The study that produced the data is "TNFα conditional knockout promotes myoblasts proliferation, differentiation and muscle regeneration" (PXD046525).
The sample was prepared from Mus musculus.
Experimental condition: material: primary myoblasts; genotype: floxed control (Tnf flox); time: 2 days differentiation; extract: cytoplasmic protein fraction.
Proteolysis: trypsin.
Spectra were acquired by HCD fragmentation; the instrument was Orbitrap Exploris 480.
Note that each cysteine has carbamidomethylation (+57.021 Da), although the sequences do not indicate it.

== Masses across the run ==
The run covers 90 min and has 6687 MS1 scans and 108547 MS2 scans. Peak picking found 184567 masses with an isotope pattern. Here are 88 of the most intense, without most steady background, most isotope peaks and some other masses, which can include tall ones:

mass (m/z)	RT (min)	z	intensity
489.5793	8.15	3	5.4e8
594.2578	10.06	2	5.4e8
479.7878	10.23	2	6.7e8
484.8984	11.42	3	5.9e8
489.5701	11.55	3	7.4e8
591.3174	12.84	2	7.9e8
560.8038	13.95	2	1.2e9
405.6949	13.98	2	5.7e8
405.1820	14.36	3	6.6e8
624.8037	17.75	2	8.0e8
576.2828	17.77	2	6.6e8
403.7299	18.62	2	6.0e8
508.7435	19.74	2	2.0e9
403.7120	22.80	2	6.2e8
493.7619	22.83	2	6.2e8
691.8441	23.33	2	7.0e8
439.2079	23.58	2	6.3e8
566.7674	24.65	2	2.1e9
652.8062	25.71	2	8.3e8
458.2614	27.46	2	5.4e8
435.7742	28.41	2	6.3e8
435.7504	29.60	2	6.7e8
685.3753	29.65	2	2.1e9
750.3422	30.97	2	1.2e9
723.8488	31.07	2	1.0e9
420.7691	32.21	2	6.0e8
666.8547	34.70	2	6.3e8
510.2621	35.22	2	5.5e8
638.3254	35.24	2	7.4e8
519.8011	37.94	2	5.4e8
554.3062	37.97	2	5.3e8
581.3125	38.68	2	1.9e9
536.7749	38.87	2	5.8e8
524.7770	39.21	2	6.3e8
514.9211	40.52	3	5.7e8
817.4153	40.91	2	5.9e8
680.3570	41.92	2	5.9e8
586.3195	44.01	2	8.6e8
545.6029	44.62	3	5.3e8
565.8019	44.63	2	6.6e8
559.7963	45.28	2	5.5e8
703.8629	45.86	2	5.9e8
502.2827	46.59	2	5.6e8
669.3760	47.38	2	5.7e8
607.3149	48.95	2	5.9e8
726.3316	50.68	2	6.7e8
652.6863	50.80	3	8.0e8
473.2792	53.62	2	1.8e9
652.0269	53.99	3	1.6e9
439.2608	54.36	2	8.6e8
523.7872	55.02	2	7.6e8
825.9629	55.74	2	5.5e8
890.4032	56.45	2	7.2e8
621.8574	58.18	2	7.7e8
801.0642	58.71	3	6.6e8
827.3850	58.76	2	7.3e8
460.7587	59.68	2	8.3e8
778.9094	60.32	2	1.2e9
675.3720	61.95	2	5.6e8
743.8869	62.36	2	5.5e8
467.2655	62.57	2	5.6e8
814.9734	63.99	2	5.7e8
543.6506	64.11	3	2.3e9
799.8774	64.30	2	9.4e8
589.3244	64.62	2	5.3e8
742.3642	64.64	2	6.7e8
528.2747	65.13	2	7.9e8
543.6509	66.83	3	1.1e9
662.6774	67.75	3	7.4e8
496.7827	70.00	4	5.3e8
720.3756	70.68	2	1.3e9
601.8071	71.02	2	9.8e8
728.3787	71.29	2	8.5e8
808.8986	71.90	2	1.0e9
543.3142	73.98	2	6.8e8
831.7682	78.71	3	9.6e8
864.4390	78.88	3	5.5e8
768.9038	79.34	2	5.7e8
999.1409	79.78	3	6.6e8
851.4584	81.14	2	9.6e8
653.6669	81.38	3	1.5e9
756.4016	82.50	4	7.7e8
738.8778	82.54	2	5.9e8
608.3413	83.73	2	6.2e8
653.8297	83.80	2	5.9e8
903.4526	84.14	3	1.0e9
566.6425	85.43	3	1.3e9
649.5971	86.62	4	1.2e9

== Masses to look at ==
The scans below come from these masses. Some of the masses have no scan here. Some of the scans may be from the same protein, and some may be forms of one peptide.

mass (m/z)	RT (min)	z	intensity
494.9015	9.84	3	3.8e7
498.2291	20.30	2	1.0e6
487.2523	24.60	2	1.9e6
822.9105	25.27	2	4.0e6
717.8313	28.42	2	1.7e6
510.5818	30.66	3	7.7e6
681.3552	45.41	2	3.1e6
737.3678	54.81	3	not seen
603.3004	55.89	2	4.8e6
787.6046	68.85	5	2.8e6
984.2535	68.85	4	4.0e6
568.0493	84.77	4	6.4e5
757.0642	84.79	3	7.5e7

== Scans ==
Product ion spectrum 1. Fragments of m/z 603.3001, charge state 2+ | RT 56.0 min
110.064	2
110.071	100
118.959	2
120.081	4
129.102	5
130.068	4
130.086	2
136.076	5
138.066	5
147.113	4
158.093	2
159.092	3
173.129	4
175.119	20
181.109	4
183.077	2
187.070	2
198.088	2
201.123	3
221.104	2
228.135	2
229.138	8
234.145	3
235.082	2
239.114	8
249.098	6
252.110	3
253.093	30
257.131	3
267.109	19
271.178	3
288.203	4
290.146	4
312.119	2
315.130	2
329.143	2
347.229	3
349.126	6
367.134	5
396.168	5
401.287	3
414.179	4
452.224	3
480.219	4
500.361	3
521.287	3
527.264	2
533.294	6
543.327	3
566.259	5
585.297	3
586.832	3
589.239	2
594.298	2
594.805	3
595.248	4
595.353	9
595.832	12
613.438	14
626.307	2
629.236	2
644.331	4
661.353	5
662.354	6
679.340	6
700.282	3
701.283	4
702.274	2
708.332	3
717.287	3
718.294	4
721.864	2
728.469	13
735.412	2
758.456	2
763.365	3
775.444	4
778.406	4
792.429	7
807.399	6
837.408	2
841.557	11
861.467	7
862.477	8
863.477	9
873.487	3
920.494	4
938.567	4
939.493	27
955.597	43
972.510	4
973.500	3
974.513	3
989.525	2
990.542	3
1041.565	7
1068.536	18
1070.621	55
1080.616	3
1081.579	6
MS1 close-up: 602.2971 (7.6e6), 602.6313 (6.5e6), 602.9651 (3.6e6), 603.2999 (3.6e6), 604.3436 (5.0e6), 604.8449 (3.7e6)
Ions assigned: y(1) +R (175.119); y(2) +D (290.146); y(4) +FE (566.259); y(5) +I (679.340); y(6) +L (792.429); y(7) +F (939.493); y(8) +E (1068.536); b(2) +HE (267.109); b(3) +F (414.179); b(4) +L (527.264); y(1)-NH3 (158.093); b(2)-H2O (249.098); b(3)-H2O (396.168); a(2) (239.114); p-H2O²⁺ (594.298); H immonium (110.071); F immonium (120.081)
Proposed peptides:
1. HEFLIFEDR, probability 0.99
Protein: Uridine 5'-monophosphate synthase (Umps, P13439)
Likely also present: QAEMEGAVQSIQGELSK, charge 3, m/z 602.30; its peaks: y(1) (147.113); y(2) (234.145); b(3) (329.143); y(3) (347.229); y(5) (533.294); y(6) (661.353); b(7) (717.287); y(8) (861.467); y(9) (989.525)

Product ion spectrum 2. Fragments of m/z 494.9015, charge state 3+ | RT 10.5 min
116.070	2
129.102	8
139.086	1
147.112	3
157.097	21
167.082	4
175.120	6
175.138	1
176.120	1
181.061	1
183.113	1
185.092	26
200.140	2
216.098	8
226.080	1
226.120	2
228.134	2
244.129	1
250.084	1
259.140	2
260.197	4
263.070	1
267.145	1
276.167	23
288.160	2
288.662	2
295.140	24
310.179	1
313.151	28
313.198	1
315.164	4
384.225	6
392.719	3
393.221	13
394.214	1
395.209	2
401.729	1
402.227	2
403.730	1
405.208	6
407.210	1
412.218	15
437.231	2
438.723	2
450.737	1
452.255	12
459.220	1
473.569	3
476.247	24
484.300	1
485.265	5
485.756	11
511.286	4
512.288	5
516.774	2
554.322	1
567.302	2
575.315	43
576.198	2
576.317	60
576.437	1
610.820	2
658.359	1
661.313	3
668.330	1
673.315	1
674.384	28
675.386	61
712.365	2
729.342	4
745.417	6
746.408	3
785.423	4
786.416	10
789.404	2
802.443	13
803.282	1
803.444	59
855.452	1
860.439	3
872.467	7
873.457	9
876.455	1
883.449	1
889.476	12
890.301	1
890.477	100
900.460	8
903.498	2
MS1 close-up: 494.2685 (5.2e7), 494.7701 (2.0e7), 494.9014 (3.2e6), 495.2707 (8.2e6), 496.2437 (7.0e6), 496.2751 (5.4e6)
Ions assigned: -
Proposed peptides: unassigned

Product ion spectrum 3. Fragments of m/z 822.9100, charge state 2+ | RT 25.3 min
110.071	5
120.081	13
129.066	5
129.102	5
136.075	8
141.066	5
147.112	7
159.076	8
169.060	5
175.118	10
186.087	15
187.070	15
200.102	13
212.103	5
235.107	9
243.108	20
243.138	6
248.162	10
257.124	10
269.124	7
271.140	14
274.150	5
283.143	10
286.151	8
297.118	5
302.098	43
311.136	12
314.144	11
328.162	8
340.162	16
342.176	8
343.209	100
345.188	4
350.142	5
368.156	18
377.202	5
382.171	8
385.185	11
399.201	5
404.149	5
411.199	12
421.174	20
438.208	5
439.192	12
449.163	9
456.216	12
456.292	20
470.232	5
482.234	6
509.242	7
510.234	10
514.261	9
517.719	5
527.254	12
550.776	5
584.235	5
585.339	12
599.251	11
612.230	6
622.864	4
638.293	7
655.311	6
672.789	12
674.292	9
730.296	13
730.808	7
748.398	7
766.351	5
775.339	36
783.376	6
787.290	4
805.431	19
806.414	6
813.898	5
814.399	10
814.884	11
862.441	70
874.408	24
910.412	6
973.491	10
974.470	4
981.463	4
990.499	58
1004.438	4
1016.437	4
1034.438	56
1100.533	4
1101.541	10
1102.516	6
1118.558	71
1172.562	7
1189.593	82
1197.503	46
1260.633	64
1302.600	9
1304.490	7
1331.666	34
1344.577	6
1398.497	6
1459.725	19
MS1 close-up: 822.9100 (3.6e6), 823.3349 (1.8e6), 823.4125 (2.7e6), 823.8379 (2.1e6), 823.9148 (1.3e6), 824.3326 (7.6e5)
Ions assigned: y(1) +R (175.118); y(3) +PA (343.209); y(4) +I (456.292); y(5) +E (585.339); y(6) +Y (748.398); y(8) +GG (862.441); y(9) +Q (990.499); y(10) +Q (1118.558); y(11) +A (1189.593); y(12) +A (1260.633); y(13) +A (1331.666); y(15) +GA (1459.725); b(2) +GQ (186.087); b(3) +G (243.108); b(4) +A (314.144); b(5) +A (385.185); b(6) +A (456.216); b(7) +A (527.254); b(8) +Q (655.311); b(9) +Q (783.376); b(14) (1302.600); y(10)-NH3 (1101.541); y(10)-H2O²⁺ (550.776); y(11)-NH3 (1172.562); b(2)-NH3 (169.060); b(4)-NH3 (297.118); b(5)-NH3 (368.156); b(6)-H2O (438.208); b(6)-NH3 (439.192); b(7)-H2O (509.242); b(7)-NH3 (510.234); b(8)-NH3 (638.293); b(9)-NH3 (766.351); a(4) (286.151); p-H2O²⁺ (813.898); p-NH3²⁺ (814.399); int(GA) (129.066); int(AQ) (200.102); int(QQ) (257.124); int(AAQ) (271.140); int(AQQ) (328.162); int(AAAQ) (342.176); int(AAQQ) (399.201); Y immonium (136.075)
Proposed peptides:
1. GQGAAAAQQGGYEIPAR, probability 0.99
Protein: Kinesin light chain 4 (Klc4, Q9DBS5)
Likely also present: GEDFYCVTCHETK, charge 2, m/z 823.34; its peaks: y(1) (147.112); b(2) (187.070); y(2) (248.162); b(3) (302.098); y(3) (377.202); b(4) (449.163); y(4) (514.261); b(5) (612.230); y(5) (674.292); y(6) (775.339); y(7) (874.408); y(8) (1034.438); y(9) (1197.503); y(10) (1344.577); b(11) (1398.497)

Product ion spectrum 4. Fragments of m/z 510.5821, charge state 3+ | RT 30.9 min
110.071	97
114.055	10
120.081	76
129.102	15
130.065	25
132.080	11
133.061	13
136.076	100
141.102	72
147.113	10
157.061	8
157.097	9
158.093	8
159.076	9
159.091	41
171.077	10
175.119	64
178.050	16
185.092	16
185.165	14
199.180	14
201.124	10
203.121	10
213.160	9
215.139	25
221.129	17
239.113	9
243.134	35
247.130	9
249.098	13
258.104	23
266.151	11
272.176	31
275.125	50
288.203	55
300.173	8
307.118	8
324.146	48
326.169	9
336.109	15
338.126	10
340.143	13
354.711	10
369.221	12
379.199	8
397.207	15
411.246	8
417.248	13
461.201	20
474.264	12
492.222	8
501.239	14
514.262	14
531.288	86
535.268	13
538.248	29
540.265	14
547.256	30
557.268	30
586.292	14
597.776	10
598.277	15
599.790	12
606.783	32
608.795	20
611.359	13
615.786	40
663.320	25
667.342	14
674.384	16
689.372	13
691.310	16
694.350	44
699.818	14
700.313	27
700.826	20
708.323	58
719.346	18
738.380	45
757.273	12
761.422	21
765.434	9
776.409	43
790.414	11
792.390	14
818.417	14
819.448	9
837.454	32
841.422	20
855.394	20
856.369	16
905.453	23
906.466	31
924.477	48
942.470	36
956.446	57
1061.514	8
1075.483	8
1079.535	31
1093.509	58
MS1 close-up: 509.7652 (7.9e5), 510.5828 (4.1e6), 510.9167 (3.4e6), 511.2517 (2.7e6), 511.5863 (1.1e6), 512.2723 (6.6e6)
Ions assigned: -
Proposed peptides: none found

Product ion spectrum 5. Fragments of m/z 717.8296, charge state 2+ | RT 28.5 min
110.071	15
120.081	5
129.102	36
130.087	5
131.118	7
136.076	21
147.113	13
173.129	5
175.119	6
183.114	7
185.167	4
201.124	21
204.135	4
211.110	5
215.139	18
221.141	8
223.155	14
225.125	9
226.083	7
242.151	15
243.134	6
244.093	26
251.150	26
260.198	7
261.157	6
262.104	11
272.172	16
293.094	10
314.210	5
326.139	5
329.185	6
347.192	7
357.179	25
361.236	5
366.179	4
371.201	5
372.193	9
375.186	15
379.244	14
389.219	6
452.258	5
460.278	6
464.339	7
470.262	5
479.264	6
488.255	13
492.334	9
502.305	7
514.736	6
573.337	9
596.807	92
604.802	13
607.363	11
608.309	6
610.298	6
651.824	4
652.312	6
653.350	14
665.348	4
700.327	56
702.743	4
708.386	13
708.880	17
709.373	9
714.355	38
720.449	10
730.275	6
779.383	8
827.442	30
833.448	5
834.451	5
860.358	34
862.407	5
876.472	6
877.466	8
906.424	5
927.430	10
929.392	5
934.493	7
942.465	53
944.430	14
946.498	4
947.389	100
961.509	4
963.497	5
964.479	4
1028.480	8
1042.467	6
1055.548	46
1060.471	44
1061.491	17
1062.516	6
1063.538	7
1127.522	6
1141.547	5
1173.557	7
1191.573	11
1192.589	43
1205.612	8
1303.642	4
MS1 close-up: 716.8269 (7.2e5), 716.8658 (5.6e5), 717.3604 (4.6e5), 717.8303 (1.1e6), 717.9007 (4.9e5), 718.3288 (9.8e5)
Ions assigned: y(1) +R (175.119); y(2) +P (272.172); y(6) (700.327); y(7) +C (860.358); y(8) +S (947.389); y(9) +L (1060.471); y(10) +L (1173.557); b(3) +SSS (262.104); b(4) +L (375.186); y(9)-H2O (1042.467); b(3)-H2O (244.093); b(4)-H2O (357.179); b(5)-H2O (470.262); a(4) (347.192); int(SLL) (314.210)
Proposed peptides:
1. SSSLLSCPDSEPR, probability 0.99
Protein: DDB1- and CUL4-associated factor 6 (Dcaf6, Q9DC22)

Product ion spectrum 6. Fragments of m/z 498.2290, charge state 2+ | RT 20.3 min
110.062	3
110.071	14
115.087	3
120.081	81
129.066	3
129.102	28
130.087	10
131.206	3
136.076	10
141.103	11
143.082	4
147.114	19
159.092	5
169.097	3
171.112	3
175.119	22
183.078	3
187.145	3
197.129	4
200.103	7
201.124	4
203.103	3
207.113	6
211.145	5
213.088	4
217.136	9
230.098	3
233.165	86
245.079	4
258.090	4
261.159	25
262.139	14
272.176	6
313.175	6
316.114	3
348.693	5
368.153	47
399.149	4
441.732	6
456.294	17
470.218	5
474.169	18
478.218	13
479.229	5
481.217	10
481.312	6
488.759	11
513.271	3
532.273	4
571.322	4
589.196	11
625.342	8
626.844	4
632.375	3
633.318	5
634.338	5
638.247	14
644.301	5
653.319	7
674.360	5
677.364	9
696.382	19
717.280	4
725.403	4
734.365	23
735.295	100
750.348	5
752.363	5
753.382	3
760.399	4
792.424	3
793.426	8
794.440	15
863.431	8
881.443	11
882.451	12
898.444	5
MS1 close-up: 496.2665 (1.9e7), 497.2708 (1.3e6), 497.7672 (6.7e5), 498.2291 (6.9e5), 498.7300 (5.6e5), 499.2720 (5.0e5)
Ions assigned: y(1) +K (147.114); y(2) +D (262.139); y(4) +TD (478.218); y(5) +C (638.247); y(6) +P (735.295); y(6)²⁺ (368.153); b(2) +FL (261.159); y(1)-H2O (129.102); y(1)-NH3 (130.087); y(6)-H2O (717.280); a(2) (233.165); int(LP) (211.145); int(PC-CO) (230.098); int(PC) (258.090); int(PCTD) (474.169); int(PCTDD) (589.196); F immonium (120.081)
Proposed peptides:
1. FLPCTDDK, probability 0.95
Protein: DDB1- and CUL4-associated factor 6 (Dcaf6, Q9DC22)

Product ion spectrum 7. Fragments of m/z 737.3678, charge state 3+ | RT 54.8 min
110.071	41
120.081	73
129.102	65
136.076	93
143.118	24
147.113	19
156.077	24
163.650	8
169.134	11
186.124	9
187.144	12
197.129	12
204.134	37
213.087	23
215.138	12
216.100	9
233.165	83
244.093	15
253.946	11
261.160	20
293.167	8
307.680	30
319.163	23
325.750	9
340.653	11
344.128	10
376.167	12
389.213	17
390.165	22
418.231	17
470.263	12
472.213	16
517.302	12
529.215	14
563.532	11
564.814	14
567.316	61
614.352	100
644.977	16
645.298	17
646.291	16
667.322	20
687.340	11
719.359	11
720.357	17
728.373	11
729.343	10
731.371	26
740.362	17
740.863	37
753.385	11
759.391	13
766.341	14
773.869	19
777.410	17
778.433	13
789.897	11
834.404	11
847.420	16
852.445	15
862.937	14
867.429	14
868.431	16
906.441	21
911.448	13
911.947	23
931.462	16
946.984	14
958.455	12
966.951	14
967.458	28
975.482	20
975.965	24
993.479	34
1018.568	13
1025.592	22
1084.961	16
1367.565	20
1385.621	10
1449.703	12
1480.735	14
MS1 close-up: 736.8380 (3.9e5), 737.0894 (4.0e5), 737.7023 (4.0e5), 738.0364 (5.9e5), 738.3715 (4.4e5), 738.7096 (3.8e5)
Ions assigned: y(1) +K (147.113); y(4) +PPE (470.263); y(5) +P (567.316); y(8) +N(+0.98)GL (852.445); y(14)²⁺ (740.362); y(15)²⁺ +V (789.897); y(17)²⁺ +EN (911.448); y(18)²⁺ +Q (975.482); b(2) +FI (261.160); b(3) +Q (389.213); b(6) +ENV (731.371); y(1)-H2O (129.102); y(18)-NH3²⁺ (966.951); a(2) (233.165); H immonium (110.071); F immonium (120.081); y(17)²⁺ isotope (911.947); y(18)-NH3²⁺ isotope (967.458)
Proposed peptides:
1. FIQENVFSAANHN(+0.98)GLPPPEK, probability 0.85
Protein: Uridine 5'-monophosphate synthase (Umps, P13439)

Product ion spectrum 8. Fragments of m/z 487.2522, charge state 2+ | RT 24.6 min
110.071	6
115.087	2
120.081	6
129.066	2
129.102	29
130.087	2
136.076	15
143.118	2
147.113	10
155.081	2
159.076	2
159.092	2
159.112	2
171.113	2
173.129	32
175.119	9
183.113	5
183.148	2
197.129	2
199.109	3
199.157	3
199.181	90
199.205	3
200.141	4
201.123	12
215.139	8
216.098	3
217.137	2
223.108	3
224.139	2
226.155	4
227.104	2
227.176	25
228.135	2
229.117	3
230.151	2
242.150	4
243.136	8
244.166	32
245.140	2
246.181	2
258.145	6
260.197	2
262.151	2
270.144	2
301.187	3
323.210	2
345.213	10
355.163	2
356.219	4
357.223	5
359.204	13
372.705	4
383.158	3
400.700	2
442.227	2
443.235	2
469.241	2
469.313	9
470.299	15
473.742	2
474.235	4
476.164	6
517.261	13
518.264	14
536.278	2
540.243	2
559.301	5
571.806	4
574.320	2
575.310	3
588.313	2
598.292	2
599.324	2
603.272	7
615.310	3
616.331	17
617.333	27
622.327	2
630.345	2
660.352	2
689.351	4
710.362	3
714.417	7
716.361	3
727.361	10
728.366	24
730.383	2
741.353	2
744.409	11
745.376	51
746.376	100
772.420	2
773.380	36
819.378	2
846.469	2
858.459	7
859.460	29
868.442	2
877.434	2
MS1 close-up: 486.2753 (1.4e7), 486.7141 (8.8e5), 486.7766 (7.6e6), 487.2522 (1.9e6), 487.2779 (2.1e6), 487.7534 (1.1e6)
Ions assigned: y(1) +R (175.119); y(2) +S (262.151); y(3) +P (359.204); y(4) +D (474.235); y(5) +E (603.272); y(6) +L (716.361); y(7) +G (773.380); b(2) +SL (201.123); b(3) +G (258.145); b(2)-H2O (183.113); a(2) (173.129); a(3) (230.151)
Proposed peptides:
1. SLGLEDPSR, probability 0.99
Protein: DDB1- and CUL4-associated factor 6 (Dcaf6, Q9DC22)
Likely also present: IIEVGDTPK, charge 2, m/z 486.27; its peaks: y(1) (147.113); b(2) (227.176); y(2) (244.166); y(3) (345.213); b(3) (356.219); y(5) (517.261); y(6) (616.331); y(7) (745.376); y(8) (858.459)

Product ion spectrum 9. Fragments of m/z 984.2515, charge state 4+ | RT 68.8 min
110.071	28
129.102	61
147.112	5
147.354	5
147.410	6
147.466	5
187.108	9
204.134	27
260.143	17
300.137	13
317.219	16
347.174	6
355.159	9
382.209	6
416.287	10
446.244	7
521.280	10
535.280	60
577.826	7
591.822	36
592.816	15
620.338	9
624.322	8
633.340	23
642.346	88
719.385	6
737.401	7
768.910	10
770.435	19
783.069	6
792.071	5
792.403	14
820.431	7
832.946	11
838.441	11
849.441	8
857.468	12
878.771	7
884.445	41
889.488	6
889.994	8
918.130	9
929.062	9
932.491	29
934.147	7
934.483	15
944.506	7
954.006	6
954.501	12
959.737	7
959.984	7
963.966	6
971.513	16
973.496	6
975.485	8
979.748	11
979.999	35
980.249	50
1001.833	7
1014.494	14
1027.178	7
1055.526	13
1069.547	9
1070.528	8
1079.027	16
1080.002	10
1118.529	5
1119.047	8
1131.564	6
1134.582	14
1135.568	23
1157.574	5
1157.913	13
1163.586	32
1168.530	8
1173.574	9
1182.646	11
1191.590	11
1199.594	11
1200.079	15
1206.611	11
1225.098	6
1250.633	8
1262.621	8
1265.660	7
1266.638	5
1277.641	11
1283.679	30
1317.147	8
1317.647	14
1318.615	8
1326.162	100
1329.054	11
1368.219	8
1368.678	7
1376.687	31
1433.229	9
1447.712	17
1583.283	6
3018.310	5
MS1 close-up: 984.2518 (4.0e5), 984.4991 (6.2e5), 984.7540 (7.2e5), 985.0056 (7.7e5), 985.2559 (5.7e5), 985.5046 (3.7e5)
Ions assigned: y(1) +K (147.112); y(2) +G (204.134); y(3) +I (317.219); y(4) +V (416.287); y(7) +PQE (770.435); y(8) +S (857.468); y(9) +N (971.513); y(10) +Y (1134.582); y(11) +Q (1262.621); y(13) +GQ (1447.712); y(15)²⁺ +HL (849.441); y(18)²⁺ +GGD (963.966); y(19)²⁺ +T (1014.494); y(20)²⁺ +E (1079.027); y(21)²⁺ +L (1135.568); y(22)²⁺ +Q (1199.594); y(24)²⁺ +GV (1277.641); y(25)²⁺ +P (1326.162); y(25)³⁺ (884.445); y(26)²⁺ +T (1376.687); y(26)³⁺ (918.130); y(27)²⁺ +L (1433.229); y(32)³⁺ (1163.586); b(2) +VS (187.108); b(4) +MK (446.244); b(8) (932.491); b(9) +H (1069.547); b(9)²⁺ (535.280); b(10) +L (1182.646); b(10)²⁺ (591.822); b(11) +T (1283.679); b(11)²⁺ (642.346); b(13)²⁺ +PG (719.385); b(14)²⁺ +V (768.910); b(15)²⁺ +Q (832.946); b(16)²⁺ +L (889.488); b(17)²⁺ +E (954.006); b(21)²⁺ (1119.047); b(22)³⁺ +H (792.071); b(26)³⁺ (934.147); b(29)³⁺ +YNS (1055.526); b(32)³⁺ +PQE (1173.574); b(33)³⁺ +V (1206.611); y(1)-H2O (129.102); y(9)-NH3 (954.501); y(25)-H2O²⁺ (1317.147); y(25)-NH3²⁺ (1317.647); b(3)-H2O (300.137); b(11)-H2O (1265.660); b(11)-NH3 (1266.638); b(11)-H2O²⁺ (633.340); p-H2O⁴⁺ (979.748); p-NH3⁴⁺ (979.999); int(MK) (260.143); int(SMK) (347.174); int(PQE) (355.159); int(PGVQ) (382.209); int(PEFLHL) (737.401); H immonium (110.071); b(22)³⁺ isotope (792.403); b(16)²⁺ isotope (889.994); b(26)³⁺ isotope (934.483); p-NH3⁴⁺ isotope (980.249)
Proposed peptides:
1. VSMKPEFLHLTPGVQLETGGDHLGQQYNSPQEVIGK, probability 0.99
Protein: Uridine 5'-monophosphate synthase (Umps, P13439)

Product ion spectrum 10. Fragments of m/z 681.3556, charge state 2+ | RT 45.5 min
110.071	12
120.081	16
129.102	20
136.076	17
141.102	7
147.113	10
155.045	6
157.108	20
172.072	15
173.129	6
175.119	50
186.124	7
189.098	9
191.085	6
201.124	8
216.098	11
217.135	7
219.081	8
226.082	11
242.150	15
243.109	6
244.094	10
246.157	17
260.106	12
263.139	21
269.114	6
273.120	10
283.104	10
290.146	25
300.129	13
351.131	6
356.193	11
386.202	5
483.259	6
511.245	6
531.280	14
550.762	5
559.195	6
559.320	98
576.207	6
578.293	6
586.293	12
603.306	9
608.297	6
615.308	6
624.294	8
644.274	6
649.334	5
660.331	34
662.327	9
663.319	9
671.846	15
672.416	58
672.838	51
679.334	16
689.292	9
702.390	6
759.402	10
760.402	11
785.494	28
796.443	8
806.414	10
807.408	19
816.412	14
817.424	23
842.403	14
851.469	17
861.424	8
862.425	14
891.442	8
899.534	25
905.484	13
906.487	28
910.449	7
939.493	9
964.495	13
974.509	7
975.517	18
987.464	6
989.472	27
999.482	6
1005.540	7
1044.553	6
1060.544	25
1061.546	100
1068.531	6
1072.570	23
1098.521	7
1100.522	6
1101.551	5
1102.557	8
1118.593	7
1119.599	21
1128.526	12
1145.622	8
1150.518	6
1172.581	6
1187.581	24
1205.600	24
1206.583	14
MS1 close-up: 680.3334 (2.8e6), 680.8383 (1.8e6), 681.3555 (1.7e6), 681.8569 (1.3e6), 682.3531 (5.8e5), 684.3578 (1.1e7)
Compared with scan 1, the neutral mass is about 156.11 Da heavier. Shared peaks include that scan's y(1), y(2), y(5), y(7) and y(8).
Ions assigned: y(1) +R (175.119); y(2) +D (290.146); y(5) +IFE (679.334); y(7) +FL (939.493); y(8) +E (1068.531); y(9) +H (1205.600); y(9)²⁺ (603.306); b(6) (796.443); b(8) +FE (1072.570); b(9) +D (1187.581); y(1)-H2O (157.108); y(2)-NH3 (273.120); y(5)-NH3 (662.327); p-NH3²⁺ (672.838); H immonium (110.071); F immonium (120.081)
Proposed peptides:
1. RHEFLIFEDR, probability 0.99
Protein: Uridine 5'-monophosphate synthase (Umps, P13439)
Likely also present: GNQPFGVGLEDAR, charge 2, m/z 680.34; its peaks: b(2) (172.072); y(2) (246.157); b(3) (300.129); y(6) (660.331); y(7) (759.402); b(10) (999.482); y(10) (1060.544)

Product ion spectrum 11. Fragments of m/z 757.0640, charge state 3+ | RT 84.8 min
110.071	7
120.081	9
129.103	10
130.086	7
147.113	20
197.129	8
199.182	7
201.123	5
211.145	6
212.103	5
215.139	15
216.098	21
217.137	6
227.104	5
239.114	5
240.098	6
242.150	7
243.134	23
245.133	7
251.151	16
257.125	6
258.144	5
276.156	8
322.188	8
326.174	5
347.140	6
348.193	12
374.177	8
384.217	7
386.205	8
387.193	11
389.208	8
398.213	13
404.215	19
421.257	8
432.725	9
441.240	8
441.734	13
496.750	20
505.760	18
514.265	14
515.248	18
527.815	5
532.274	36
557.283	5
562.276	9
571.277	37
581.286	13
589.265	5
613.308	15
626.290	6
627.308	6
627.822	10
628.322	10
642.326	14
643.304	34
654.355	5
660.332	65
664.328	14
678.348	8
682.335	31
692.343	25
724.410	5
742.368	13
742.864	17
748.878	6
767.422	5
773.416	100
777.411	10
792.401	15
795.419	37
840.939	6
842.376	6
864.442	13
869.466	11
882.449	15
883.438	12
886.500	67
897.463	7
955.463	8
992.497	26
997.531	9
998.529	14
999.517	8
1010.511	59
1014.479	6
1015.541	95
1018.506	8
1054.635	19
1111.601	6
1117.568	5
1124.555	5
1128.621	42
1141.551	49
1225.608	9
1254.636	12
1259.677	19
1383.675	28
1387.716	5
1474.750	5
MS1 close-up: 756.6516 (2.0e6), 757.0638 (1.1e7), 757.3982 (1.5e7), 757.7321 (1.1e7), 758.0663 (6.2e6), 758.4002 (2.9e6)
Ions assigned: y(1) +K (147.113); y(2) +E (276.156); y(3) +Q (404.215); y(4) +Q (532.274); y(5) +Q (660.332); y(6) +L (773.416); y(7) +I (886.500); y(8) +E (1015.541); y(9) +L (1128.621); y(10) +M (1259.677); y(11) +Q (1387.716); y(12) +S (1474.750); b(2) +LH (251.151); b(3) +A (322.188); b(4) +V (421.257); b(5) +C (581.286); b(6) +T (682.335); b(7) +L (795.419); b(7)²⁺ (398.213); b(8) +S (882.449); b(8)²⁺ (441.734); b(9) +Q (1010.511); b(9)²⁺ (505.760); b(10) +M (1141.551); b(10)²⁺ (571.277); b(11) +L (1254.636); b(11)²⁺ (627.822); b(12) +E (1383.675); b(12)²⁺ (692.343); b(13)²⁺ +I (748.878); y(1)-H2O (129.103); y(1)-NH3 (130.086); y(2)-H2O (258.144); y(3)-H2O (386.205); y(3)-NH3 (387.193); y(4)-H2O (514.265); y(4)-NH3 (515.248); y(5)-H2O (642.326); y(5)-NH3 (643.304); y(9)-NH3 (1111.601); b(6)-H2O (664.328); b(7)-H2O (777.411); b(7)-H2O²⁺ (389.208); b(8)-H2O (864.442); b(8)-H2O²⁺ (432.725); b(9)-H2O (992.497); b(9)-H2O²⁺ (496.750); b(10)-H2O²⁺ (562.276); a(7) (767.422); int(TL-H2O) (197.129); int(LS) (201.123); int(TL) (215.139); int(SQ) (216.098); int(ML-CO) (217.137); int(LQ) (242.150); int(LE) (243.134); int(ML) (245.133); int(QQ) (257.125); int(SQM) (347.140); int(MLE) (374.177); H immonium (110.071); b(11)²⁺ isotope (628.322)
Proposed peptides:
1. LHAVCTLSQMLEILQQQEK, probability 0.99
Protein: Uridine 5'-monophosphate synthase (Umps, P13439)

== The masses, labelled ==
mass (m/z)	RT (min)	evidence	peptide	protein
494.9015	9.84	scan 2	unassigned	-
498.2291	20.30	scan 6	FLPCTDDK	Dcaf6
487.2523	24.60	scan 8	SLGLEDPSR	Dcaf6
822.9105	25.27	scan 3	GQGAAAAQQGGYEIPAR	Klc4
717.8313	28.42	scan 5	SSSLLSCPDSEPR	Dcaf6
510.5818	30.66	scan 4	unassigned	-
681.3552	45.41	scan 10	RHEFLIFEDR	Umps
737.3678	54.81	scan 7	FIQENVFSAANHN(+0.98)GLPPPEK	Umps
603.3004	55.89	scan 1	HEFLIFEDR	Umps
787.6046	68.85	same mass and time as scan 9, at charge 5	VSMKPEFLHLTPGVQLETGGDHLGQQYNSPQEVIGK	Umps
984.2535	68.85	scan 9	VSMKPEFLHLTPGVQLETGGDHLGQQYNSPQEVIGK	Umps
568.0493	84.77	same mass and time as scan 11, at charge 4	LHAVCTLSQMLEILQQQEK	Umps
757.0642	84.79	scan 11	LHAVCTLSQMLEILQQQEK	Umps

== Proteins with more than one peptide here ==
- Scans 1, 7, 9, 10 and 11: 5 peptides of Uridine 5'-monophosphate synthase (Umps, P13439). These scans cover residues 170-188, 200-219, 304-313 and 406-441 of its 481 residues.
- Scans 5, 6 and 8: 3 peptides of DDB1- and CUL4-associated factor 6 (Dcaf6, Q9DC22). These scans cover residues 18-26, 102-109 and 432-444 of its 876 residues.